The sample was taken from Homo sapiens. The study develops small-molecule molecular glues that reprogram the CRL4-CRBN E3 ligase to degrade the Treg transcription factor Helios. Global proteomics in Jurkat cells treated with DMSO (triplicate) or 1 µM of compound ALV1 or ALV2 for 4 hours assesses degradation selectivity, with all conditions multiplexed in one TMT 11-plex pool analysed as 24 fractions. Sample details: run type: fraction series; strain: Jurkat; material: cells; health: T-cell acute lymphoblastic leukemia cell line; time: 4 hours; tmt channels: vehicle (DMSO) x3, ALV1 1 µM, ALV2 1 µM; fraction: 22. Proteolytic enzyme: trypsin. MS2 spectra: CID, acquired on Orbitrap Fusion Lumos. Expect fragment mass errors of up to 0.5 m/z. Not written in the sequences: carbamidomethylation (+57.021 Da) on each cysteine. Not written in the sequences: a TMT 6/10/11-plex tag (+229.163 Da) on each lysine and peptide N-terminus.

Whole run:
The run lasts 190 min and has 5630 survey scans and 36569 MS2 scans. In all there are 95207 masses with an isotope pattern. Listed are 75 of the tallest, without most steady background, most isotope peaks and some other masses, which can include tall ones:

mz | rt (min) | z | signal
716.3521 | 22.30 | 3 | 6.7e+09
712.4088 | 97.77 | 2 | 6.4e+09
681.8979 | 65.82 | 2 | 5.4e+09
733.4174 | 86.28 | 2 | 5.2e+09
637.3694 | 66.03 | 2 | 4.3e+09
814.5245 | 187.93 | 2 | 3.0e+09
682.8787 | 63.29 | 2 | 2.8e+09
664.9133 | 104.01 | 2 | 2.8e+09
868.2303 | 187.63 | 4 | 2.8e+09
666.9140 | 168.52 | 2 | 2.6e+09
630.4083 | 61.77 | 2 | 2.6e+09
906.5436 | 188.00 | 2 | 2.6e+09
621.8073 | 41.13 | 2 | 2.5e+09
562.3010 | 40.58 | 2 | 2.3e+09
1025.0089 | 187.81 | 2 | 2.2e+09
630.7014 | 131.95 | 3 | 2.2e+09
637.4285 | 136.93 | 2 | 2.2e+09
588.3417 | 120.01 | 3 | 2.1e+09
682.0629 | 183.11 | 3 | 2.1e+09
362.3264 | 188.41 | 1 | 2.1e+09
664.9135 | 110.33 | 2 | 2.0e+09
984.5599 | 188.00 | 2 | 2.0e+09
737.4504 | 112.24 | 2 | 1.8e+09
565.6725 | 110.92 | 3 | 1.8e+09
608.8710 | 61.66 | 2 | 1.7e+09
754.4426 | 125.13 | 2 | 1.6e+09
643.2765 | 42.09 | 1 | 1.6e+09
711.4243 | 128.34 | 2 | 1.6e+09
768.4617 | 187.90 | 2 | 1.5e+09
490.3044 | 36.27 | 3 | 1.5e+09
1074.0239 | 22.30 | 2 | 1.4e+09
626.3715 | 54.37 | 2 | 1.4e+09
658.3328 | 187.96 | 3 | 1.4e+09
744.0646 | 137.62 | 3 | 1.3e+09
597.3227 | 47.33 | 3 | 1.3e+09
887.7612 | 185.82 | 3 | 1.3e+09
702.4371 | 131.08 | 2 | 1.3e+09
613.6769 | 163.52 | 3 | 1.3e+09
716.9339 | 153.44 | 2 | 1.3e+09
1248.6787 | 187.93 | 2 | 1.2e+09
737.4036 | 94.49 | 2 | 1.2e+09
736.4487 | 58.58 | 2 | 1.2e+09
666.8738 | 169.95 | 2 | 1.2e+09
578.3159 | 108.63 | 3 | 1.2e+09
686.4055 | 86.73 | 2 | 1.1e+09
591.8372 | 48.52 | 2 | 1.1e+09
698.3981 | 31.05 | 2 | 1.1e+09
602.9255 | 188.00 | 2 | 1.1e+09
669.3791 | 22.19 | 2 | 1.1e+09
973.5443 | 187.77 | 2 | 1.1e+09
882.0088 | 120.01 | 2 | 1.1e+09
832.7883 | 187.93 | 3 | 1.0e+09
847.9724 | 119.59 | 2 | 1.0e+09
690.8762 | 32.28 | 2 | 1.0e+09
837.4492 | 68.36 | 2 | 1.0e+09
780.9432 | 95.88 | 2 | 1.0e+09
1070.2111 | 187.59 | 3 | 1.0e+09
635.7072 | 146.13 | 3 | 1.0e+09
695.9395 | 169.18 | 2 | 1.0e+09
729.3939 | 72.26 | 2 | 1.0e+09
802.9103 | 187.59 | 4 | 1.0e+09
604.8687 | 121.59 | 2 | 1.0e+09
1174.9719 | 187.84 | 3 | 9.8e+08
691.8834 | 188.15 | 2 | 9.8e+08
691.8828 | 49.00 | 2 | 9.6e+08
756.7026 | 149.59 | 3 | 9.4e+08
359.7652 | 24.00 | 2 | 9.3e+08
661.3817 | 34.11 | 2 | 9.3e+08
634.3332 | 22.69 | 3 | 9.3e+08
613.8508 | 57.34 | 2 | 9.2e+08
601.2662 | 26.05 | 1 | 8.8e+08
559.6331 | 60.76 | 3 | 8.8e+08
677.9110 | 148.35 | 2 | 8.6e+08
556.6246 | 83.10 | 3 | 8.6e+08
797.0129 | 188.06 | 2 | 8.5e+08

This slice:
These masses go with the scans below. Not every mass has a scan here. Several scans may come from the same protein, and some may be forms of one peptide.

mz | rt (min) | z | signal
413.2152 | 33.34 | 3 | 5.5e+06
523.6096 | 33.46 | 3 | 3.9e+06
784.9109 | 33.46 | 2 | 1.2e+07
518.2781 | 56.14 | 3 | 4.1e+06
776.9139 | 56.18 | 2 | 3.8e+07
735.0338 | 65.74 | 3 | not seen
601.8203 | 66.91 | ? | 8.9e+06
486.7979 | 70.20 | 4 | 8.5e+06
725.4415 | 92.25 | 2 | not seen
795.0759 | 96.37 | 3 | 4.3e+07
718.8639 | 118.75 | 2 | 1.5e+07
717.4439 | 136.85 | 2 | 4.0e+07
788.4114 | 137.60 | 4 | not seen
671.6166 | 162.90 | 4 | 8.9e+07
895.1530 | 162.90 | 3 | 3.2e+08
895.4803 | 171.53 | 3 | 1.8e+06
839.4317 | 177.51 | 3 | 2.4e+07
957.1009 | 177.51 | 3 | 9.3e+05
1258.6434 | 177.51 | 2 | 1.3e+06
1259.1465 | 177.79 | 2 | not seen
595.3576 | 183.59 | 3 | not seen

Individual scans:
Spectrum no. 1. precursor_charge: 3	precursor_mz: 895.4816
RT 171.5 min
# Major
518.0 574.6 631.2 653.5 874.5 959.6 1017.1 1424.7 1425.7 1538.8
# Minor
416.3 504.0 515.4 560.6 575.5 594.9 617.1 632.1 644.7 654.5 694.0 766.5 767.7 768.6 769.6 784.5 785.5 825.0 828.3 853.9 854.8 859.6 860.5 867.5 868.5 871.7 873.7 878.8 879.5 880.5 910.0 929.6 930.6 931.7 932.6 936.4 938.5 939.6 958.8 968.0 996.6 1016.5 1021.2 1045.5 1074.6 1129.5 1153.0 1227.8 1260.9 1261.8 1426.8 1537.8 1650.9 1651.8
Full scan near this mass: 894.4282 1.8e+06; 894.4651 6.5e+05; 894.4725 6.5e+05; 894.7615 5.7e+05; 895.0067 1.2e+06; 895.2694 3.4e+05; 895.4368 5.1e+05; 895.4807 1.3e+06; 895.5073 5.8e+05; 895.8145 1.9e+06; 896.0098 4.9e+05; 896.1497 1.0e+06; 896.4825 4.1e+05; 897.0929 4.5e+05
Match: unassigned

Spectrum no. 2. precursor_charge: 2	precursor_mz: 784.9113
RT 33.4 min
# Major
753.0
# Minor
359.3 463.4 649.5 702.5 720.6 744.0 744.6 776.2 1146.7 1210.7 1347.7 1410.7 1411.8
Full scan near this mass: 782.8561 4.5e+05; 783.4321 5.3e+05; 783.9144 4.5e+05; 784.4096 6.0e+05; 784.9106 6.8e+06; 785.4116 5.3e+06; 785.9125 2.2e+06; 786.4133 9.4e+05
Match: ETQNM[Oxidation]AWSK
Posterior probability: 0.90
Source protein: Mitochondrial import inner membrane translocase subunit Tim23B (TIMM23B, Q5SRD1) (or a close relative)
Peak identities: [(776.2, "parent-18(2+)"), (463.4, "y2"), (649.5, "y3"), (1210.7, "y8"), (720.6, "y4")]

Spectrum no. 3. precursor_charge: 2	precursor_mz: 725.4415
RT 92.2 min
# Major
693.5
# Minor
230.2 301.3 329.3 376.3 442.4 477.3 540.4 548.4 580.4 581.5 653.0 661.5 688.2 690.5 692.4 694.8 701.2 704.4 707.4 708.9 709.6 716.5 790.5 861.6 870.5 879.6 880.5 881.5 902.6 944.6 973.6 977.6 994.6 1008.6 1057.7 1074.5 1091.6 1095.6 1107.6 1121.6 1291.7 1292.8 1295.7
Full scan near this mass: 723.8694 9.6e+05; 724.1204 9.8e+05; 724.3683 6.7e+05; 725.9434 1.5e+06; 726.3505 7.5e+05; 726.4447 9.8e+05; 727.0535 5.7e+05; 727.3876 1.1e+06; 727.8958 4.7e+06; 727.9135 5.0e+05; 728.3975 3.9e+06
Match: VIM[Oxidation]AELATK
Posterior probability: 0.85
Source protein: Nicotinamide/nicotinic acid mononucleotide adenylyltransferase 1 (NMNAT1, Q9HAN9)
Peak identities: [(716.5, "parent-18(2+)"), (376.3, "y1"), (1057.7, "b8-17"), (1074.5, "b8")]

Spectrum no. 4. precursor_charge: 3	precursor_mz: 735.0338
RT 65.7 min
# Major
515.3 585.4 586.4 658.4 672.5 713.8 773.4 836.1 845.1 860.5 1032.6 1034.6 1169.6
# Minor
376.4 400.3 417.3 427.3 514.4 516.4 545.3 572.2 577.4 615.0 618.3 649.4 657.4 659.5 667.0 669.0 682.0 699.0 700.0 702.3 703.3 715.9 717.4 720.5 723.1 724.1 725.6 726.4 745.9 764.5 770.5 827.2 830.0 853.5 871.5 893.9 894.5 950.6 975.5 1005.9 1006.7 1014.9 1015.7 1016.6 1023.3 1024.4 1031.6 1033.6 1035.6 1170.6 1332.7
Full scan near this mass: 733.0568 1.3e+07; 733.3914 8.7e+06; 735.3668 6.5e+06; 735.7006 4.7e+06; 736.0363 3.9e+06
Match: GIDPTGTYHGDSDLQLER
Posterior probability: 0.99
Source protein: Tubulin beta-4B chain (TUBB4B, P68371) (or a close relative)
Peak identities: [(845.1, "y15(2+)"), (515.3, "b3"), (1032.6, "y9"), (585.4, "y10(2+)"), (1034.6, "b8"), (658.4, "y5"), (773.4, "y6"), (836.1, "y15-18(2+)"), (1169.6, "y10"), (860.5, "y7"), (672.5, "b11(2+)"), (871.5, "b7"), (1014.9, "b17(2+)"), (853.5, "b7-18"), (975.5, "y8"), (1033.6, "y9 M+1"), (1016.6, "b8-18"), (717.4, "y12(2+)"), (615.0, "b10(2+)"), (667.0, "y11(2+)"), (770.5, "b6"), (830.0, "b14(2+)"), (417.3, "y3"), (1035.6, "b8 M+1"), (516.4, "b3 M+1"), (659.5, "y5 M+1"), (1332.7, "y11"), (1170.6, "y10 M+1"), (745.9, "y13(2+)"), (545.3, "y4"), (715.9, "b12(2+)")]

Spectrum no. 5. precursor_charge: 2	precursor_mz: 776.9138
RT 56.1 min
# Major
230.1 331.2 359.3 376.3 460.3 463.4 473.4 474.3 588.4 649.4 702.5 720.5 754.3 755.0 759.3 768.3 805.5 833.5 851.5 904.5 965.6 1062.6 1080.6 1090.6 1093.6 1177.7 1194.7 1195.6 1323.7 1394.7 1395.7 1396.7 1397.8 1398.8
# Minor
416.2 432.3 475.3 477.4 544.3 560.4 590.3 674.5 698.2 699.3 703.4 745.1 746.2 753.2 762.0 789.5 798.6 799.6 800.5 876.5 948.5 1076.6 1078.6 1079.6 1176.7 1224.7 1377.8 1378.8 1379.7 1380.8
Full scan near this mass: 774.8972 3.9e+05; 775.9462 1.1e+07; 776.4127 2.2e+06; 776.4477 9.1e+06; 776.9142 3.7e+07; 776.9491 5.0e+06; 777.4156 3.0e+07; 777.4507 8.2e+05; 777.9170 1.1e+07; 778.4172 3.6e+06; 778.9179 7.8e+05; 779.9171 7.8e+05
Against scan 2, this peptide measures about 15.99 Da lighter. The peaks in common include scan 2's y2, y3 and y4. Shifted by that mass: that scan's y8 to 1194.7.
Match: ETQNMAWSK
Posterior probability: 0.99
Source protein: Mitochondrial import inner membrane translocase subunit Tim23B (TIMM23B, Q5SRD1) (or a close relative)
Peak identities: [(904.5, "b6"), (768.3, "parent-18(2+)"), (649.4, "y3"), (1194.7, "y8"), (720.5, "y4"), (463.4, "y2"), (833.5, "b5"), (1090.6, "b7"), (702.5, "b4"), (965.6, "y6"), (851.5, "y5"), (359.3, "b1"), (376.3, "y1"), (1177.7, "b8"), (588.4, "b3"), (1093.6, "y7"), (1195.6, "y8 M+1"), (460.3, "b2"), (805.5, "a5"), (331.2, "a1"), (1062.6, "a7"), (1076.6, "y7-17"), (876.5, "a6"), (948.5, "y6-17"), (560.4, "a3"), (432.3, "a2"), (1176.7, "y8-18")]

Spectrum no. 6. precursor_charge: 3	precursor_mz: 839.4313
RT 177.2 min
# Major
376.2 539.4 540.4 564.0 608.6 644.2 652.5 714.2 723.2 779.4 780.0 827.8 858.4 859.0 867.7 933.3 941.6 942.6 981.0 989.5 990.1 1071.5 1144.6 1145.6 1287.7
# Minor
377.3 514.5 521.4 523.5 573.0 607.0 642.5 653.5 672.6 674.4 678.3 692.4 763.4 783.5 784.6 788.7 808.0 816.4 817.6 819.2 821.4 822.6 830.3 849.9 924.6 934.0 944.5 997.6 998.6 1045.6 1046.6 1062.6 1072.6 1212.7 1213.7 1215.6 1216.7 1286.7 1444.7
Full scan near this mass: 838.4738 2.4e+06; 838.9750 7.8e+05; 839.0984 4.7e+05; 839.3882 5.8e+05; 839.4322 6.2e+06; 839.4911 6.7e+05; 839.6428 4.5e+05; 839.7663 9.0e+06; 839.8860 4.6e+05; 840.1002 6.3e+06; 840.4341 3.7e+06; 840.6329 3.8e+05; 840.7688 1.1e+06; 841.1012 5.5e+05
Match: GAEDDLNTVAAGTMTGMLYK
Posterior probability: 0.99
Source protein: Mitochondrial import inner membrane translocase subunit Tim23B (TIMM23B, Q5SRD1) (or a close relative)
Peak identities: [(539.4, "y2"), (933.3, "b17(2+)"), (376.2, "y1"), (714.2, "b13-18(2+)"), (540.4, "y2 M+1"), (652.5, "y3"), (1144.6, "b9"), (608.6, "b10(2+)"), (858.4, "b16-18(2+)"), (1145.6, "b9 M+1"), (723.2, "b13(2+)"), (644.2, "b11(2+)"), (941.6, "y6"), (779.4, "b14-18(2+)"), (867.7, "b16(2+)"), (989.5, "b18(2+)"), (942.6, "y6 M+1"), (783.5, "y4"), (1215.6, "b10"), (1216.7, "b10 M+1"), (1286.7, "b11"), (653.5, "y3 M+1"), (573.0, "b9(2+)"), (672.6, "b12(2+)"), (784.6, "y4 M+1"), (377.3, "y1 M+1"), (1213.7, "y9-17"), (1212.7, "y9-18"), (521.4, "y2-18"), (642.5, "y10-18(2+)"), (944.5, "b7"), (1444.7, "b13"), (1045.6, "b8")]

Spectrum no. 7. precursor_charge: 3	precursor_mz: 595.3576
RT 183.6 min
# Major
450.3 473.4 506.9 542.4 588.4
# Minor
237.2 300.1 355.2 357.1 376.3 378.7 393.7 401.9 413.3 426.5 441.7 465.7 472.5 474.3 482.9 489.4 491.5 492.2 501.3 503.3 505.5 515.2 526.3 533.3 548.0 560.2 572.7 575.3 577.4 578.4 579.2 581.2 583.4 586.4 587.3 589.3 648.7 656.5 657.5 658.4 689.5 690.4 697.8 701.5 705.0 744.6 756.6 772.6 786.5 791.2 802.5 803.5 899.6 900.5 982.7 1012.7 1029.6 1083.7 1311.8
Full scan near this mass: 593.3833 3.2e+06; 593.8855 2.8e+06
Match: DEALQILALDPK
Posterior probability: 0.99
Source protein: Activity-dependent neuroprotector homeobox protein 2 (ADNP2, Q6IQ32)
Peak identities: [(542.4, "b8(2+)"), (473.4, "y2"), (506.9, "b7(2+)"), (588.4, "y3"), (450.3, "b6(2+)"), (701.5, "y4"), (899.6, "b6"), (376.3, "y1"), (786.5, "b5"), (772.6, "y5"), (705.0, "b11(2+)"), (237.2, "y2(2+)"), (1012.7, "b7"), (589.3, "y3 M+1"), (1311.8, "b10"), (900.5, "b6 M+1"), (1083.7, "b8")]

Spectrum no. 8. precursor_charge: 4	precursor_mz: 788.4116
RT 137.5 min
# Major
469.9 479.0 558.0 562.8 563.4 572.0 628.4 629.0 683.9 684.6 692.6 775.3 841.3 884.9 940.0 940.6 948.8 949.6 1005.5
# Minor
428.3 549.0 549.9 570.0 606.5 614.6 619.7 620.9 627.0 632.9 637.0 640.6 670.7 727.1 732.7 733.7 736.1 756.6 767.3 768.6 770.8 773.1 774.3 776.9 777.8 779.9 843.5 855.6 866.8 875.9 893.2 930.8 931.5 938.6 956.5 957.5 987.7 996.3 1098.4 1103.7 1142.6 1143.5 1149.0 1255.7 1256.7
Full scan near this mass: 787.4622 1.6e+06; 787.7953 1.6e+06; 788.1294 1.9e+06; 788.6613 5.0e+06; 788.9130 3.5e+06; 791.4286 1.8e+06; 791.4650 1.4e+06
Match: HLCTNTWIQSTNVPIDIEEERPIR
Posterior probability: 0.90
Source protein: Inositol 1,4,5-trisphosphate-gated calcium channel ITPR3 (ITPR3, Q14573)
Peak identities: [(948.8, "y16(2+)"), (884.9, "y15(2+)"), (1005.5, "y17(2+)"), (572.0, "b7(2+)"), (841.3, "y14(2+)"), (692.6, "b9(2+)"), (628.4, "b8(2+)"), (479.0, "b6(2+)"), (893.2, "b13(2+)"), (1098.4, "y18(2+)"), (736.1, "b10(2+)"), (733.7, "y12(2+)"), (956.5, "b6"), (732.7, "y18(3+)"), (1142.6, "b7"), (670.7, "y17(3+) or y5"), (1255.7, "b8"), (855.6, "b5"), (1143.5, "b7 M+1"), (1256.7, "b8 M+1"), (428.3, "b5(2+)"), (843.5, "b12(2+)"), (957.5, "b6 M+1")]

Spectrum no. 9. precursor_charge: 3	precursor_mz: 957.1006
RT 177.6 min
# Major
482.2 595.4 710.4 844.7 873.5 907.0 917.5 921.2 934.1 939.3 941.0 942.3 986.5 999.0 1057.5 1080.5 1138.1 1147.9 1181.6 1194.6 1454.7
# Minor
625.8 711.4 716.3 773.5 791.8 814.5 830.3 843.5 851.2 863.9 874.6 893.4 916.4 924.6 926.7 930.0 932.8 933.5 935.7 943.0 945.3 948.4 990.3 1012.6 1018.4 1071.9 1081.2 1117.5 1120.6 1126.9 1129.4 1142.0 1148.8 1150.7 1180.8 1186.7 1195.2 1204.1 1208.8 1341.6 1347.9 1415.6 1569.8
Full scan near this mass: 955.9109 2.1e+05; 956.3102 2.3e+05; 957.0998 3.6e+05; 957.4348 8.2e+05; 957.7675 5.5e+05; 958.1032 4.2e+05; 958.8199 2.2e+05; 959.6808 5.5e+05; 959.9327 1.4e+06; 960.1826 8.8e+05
Match: VENTDETYCIDNEALYDICFR
Posterior probability: 0.99
Source protein: Tubulin beta-4B chain (TUBB4B, P68371) (or a close relative)
Peak identities: [(907.0, "b13(2+)"), (873.5, "y6"), (710.4, "y5"), (999.0, "b15(2+)"), (1080.5, "b16(2+)"), (482.2, "y3"), (1181.6, "b8"), (942.3, "b14(2+)"), (1057.5, "y8"), (1194.6, "b18(2+)"), (1454.7, "b10"), (986.5, "y7"), (1138.1, "b17(2+)"), (917.5, "b6"), (595.4, "y4"), (844.7, "y13(2+)"), (990.3, "b15-18(2+)"), (926.7, "y14(2+)"), (1569.8, "b11"), (1018.4, "b7"), (874.6, "y6 M+1"), (1341.6, "b9"), (711.4, "y5 M+1"), (933.5, "b14-18(2+)"), (1415.6, "y11")]

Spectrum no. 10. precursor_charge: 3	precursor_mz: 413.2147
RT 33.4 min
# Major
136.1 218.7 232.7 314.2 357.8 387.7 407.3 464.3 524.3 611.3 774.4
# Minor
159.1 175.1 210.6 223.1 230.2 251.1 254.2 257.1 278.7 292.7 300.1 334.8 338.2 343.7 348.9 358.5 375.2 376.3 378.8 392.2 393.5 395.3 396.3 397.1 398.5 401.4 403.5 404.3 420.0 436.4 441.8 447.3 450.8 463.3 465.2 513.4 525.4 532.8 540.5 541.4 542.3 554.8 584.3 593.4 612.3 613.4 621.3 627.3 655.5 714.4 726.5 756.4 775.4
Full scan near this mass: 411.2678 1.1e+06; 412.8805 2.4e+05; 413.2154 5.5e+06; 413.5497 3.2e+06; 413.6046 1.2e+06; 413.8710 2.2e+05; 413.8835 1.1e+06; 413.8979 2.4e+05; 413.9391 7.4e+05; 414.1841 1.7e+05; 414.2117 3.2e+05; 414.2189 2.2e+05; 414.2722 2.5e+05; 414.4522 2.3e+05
Match: PHYSWYR
Posterior probability: 0.95
Source protein: Junctional adhesion molecule C (JAM3, Q9BX67)
Peak identities: [(464.3, "b2"), (407.3, "parent-18(3+)"), (611.3, "y4"), (524.3, "y3"), (387.7, "y5(2+)"), (357.8, "b4(2+)"), (232.7, "b2(2+)"), (314.2, "b3(2+)"), (136.1, "immonium Y"), (774.4, "y5"), (436.4, "a2"), (338.2, "y2"), (348.9, "b4-18(2+)"), (612.3, "y4 M+1"), (465.2, "b2 M+1"), (525.4, "y3 M+1"), (450.8, "b5(2+)"), (775.4, "y5 M+1"), (175.1, "y1"), (714.4, "b4"), (627.3, "b3"), (159.1, "immonium W")]

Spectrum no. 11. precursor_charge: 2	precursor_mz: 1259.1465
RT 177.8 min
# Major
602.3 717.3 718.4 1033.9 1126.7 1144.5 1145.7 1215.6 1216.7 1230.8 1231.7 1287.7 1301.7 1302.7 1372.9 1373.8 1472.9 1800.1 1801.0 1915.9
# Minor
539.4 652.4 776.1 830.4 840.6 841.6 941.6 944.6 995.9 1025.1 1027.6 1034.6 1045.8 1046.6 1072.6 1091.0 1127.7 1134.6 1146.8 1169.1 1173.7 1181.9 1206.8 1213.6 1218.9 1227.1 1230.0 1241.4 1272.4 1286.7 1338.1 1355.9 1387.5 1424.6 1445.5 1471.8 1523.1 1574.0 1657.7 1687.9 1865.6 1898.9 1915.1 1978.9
Match: GAEDDLNTVAAGTMTGMLYK with an M+1 precursor
Posterior probability: 0.98
Source protein: Mitochondrial import inner membrane translocase subunit Tim23B (TIMM23B, Q5SRD1) (or a close relative)
Peak identities: [(1372.9, "y11"), (1373.8, "y11 M+1"), (717.3, "b5"), (1215.6, "b10"), (1144.5, "b9"), (1230.8, "y9"), (1216.7, "b10 M+1"), (602.3, "b4"), (718.4, "b5 M+1"), (1231.7, "y9 M+1"), (1301.7, "y10"), (1126.7, "b9-18"), (1915.9, "y16 M+1"), (1800.1, "y15"), (1915.1, "y16"), (944.6, "b7"), (1286.7, "b11"), (941.6, "y6"), (1471.8, "y12"), (539.4, "y2"), (1173.7, "y8"), (1027.6, "b8-18"), (1045.8, "b8"), (1072.6, "y7"), (830.4, "b6"), (840.6, "y5"), (652.4, "y3"), (1213.6, "y9-17")]

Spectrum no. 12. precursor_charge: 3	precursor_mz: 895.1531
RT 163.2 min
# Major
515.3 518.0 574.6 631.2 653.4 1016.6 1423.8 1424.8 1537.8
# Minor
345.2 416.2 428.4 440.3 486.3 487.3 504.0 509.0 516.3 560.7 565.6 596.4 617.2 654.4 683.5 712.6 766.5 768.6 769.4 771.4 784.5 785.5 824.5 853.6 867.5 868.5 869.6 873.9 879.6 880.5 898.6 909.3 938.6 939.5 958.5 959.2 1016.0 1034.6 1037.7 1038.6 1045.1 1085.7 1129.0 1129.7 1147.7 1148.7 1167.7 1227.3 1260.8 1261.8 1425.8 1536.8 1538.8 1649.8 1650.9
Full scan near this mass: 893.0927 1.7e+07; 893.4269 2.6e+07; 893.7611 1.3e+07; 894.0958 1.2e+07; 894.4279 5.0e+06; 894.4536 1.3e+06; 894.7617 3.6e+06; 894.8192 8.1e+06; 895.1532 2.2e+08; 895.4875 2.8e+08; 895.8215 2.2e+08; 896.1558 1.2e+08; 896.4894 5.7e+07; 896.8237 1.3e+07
Match: DAVPATLHLLPCEVAVDGPAPVGR
Posterior probability: 0.99
Source protein: Ribonuclease H2 subunit C (RNASEH2C, Q8TDP1)
Peak identities: [(574.6, "b9(2+)"), (518.0, "b8(2+)"), (631.2, "b10(2+)"), (1423.8, "y14"), (653.4, "y7"), (515.3, "b3"), (873.9, "b14(2+)"), (654.4, "y7 M+1"), (784.5, "b6"), (1536.8, "y15"), (1260.8, "b10"), (768.6, "y8 or y15(2+)"), (879.6, "b7-18"), (1016.0, "b17(2+)"), (1261.8, "b10 M+1"), (712.6, "y14(2+)"), (766.5, "b6-18"), (938.6, "y10"), (1037.7, "y11"), (1034.6, "b8"), (516.3, "b3 M+1"), (416.2, "b2"), (880.5, "b7-18 M+1"), (1649.8, "y16"), (958.5, "b16(2+)"), (1147.7, "b9"), (867.5, "y9"), (596.4, "y6"), (939.5, "y10 M+1"), (785.5, "b6 M+1"), (345.2, "b1"), (683.5, "b5"), (1129.7, "b9-18"), (428.4, "y4"), (868.5, "y9 M+1"), (1038.6, "y11 M+1")]

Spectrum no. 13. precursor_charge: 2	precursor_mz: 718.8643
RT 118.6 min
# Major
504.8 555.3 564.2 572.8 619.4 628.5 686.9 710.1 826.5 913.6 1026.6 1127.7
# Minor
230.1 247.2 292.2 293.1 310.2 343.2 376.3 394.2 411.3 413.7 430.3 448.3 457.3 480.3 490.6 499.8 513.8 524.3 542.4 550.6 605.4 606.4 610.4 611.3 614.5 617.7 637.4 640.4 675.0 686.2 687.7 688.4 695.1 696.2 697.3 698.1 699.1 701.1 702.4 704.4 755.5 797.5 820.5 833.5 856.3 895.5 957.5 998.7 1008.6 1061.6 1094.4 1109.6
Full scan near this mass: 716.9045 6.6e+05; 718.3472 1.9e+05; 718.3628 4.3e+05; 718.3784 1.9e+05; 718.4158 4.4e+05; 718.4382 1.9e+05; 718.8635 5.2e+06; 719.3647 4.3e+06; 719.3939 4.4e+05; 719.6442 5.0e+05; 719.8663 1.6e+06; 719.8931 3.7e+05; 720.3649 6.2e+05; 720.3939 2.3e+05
Match: LHCWSLTQY
Posterior probability: 0.99
Source protein: Glycogenin-1 (GYG1, P46976)
Peak identities: [(628.5, "b8(2+)"), (1026.6, "b6"), (1127.7, "b7"), (710.1, "parent-18(2+)"), (504.8, "b6-18(2+)"), (826.5, "b4"), (913.6, "b5"), (1109.6, "b7-18"), (513.8, "b6(2+)"), (895.5, "b5-18"), (292.2, "y2-18"), (480.3, "b2"), (457.3, "b5(2+)"), (411.3, "y3"), (640.4, "b3"), (1008.6, "b6-18"), (310.2, "y2"), (611.3, "y5"), (797.5, "y6"), (394.2, "y3-17"), (957.5, "y7"), (343.2, "b1"), (524.3, "y4"), (1094.4, "y8")]

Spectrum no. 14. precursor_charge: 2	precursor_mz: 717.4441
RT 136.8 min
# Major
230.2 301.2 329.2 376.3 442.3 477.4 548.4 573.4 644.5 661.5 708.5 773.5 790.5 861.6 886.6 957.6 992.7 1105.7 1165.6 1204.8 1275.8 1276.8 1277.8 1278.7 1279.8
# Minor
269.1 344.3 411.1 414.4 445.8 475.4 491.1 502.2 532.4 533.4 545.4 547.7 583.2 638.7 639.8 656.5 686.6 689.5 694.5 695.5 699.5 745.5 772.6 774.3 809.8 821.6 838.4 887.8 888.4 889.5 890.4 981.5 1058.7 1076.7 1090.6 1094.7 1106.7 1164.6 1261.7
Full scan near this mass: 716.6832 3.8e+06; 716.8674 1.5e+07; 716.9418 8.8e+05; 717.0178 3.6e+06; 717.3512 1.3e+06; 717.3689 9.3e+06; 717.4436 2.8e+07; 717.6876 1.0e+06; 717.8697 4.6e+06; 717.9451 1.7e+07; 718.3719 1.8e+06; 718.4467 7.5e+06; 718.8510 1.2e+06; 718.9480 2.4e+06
Match: VIMAELATK
Posterior probability: 0.99
Source protein: Nicotinamide/nicotinic acid mononucleotide adenylyltransferase 1 (NMNAT1, Q9HAN9)
Peak identities: [(1105.7, "y8"), (992.7, "y7"), (773.5, "b5"), (861.6, "y6"), (548.4, "y3"), (886.6, "b6"), (329.2, "b1"), (661.5, "y4"), (477.4, "y2"), (573.4, "b3"), (957.6, "b7"), (442.3, "b2"), (708.5, "parent-18(2+)"), (790.5, "y5"), (376.3, "y1"), (644.5, "b4"), (301.2, "a1"), (1058.7, "b8"), (887.8, "b6 M+1"), (745.5, "a5"), (414.4, "a2"), (772.6, "y5-18"), (1106.7, "y8 M+1"), (545.4, "a3")]

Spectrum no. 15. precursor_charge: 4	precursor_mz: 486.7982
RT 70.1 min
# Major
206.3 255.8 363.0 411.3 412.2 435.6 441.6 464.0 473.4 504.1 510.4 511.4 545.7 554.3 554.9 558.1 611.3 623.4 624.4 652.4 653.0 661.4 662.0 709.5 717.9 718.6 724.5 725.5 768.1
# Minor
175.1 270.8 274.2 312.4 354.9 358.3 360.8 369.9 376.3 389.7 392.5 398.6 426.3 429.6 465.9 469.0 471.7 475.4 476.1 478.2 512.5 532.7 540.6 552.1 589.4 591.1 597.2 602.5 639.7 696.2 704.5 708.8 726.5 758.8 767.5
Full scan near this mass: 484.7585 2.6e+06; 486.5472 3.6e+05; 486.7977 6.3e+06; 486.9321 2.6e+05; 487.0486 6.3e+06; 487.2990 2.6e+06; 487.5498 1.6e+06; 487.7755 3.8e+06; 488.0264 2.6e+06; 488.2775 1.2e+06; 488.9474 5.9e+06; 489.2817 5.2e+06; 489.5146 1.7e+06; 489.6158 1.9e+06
Match: QPLARPNTLTLVHVR
Posterior probability: 0.99
Source protein: Nuclear pore complex protein Nup155 (NUP155, O75694)
Peak identities: [(611.3, "b9(2+)"), (411.3, "y3"), (554.3, "b8(2+)"), (510.4, "y4"), (724.5, "y6"), (661.4, "b10(2+)"), (623.4, "y5"), (412.2, "y3 M+1"), (511.4, "y4 M+1"), (363.0, "y6(2+)"), (652.4, "b10-18(2+)"), (504.1, "b7(2+)"), (717.9, "b11(2+)"), (206.3, "y3(2+)"), (255.8, "y4(2+)"), (274.2, "y2"), (312.4, "y5(2+)"), (358.3, "b1"), (175.1, "y1")]

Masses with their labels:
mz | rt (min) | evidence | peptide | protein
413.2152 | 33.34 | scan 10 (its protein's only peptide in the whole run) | PHYSWYR | JAM3 (rests on one peptide)
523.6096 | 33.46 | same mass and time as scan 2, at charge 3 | ETQNM[Oxidation]AWSK | TIMM23B (or a close relative)
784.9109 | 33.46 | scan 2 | ETQNM[Oxidation]AWSK | TIMM23B (or a close relative)
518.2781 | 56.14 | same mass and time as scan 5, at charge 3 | ETQNMAWSK | TIMM23B (or a close relative)
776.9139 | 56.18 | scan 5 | ETQNMAWSK | TIMM23B (or a close relative)
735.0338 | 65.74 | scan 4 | GIDPTGTYHGDSDLQLER | TUBB4B (or a close relative)
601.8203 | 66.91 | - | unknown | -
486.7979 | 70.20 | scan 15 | QPLARPNTLTLVHVR | NUP155
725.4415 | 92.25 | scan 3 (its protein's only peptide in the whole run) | VIM[Oxidation]AELATK | NMNAT1 (rests on one peptide)
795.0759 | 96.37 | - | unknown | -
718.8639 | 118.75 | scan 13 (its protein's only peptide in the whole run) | LHCWSLTQY | GYG1 (rests on one peptide)
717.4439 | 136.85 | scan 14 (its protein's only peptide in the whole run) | VIMAELATK | NMNAT1 (rests on one peptide)
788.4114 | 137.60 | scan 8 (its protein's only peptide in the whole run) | HLCTNTWIQSTNVPIDIEEERPIR | ITPR3 (rests on one peptide)
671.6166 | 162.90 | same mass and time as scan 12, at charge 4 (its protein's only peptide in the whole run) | DAVPATLHLLPCEVAVDGPAPVGR | RNASEH2C (rests on one peptide)
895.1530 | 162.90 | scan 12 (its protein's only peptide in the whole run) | DAVPATLHLLPCEVAVDGPAPVGR | RNASEH2C (rests on one peptide)
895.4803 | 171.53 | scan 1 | unknown | -
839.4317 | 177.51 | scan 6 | GAEDDLNTVAAGTMTGMLYK | TIMM23B (or a close relative)
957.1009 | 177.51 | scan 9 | VENTDETYCIDNEALYDICFR | TUBB4B (or a close relative)
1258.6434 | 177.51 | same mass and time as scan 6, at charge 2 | GAEDDLNTVAAGTMTGMLYK | TIMM23B (or a close relative)
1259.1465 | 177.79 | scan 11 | GAEDDLNTVAAGTMTGMLYK with an M+1 precursor | TIMM23B (or a close relative)
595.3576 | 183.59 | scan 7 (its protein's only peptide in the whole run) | DEALQILALDPK | ADNP2 (rests on one peptide)

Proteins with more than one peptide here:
- Scans 2, 5, 6 and 11: 2 peptides of Mitochondrial import inner membrane translocase subunit Tim23B (TIMM23B, Q5SRD1). These scans cover residues 102-110 and 150-169 of its 188 residues. Each could also come from a close relative.
- Scans 4 and 9: 2 peptides of Tubulin beta-4B chain (TUBB4B, P68371). These scans cover residues 29-46 and 193-213 of its 445 residues. Each could also come from a close relative.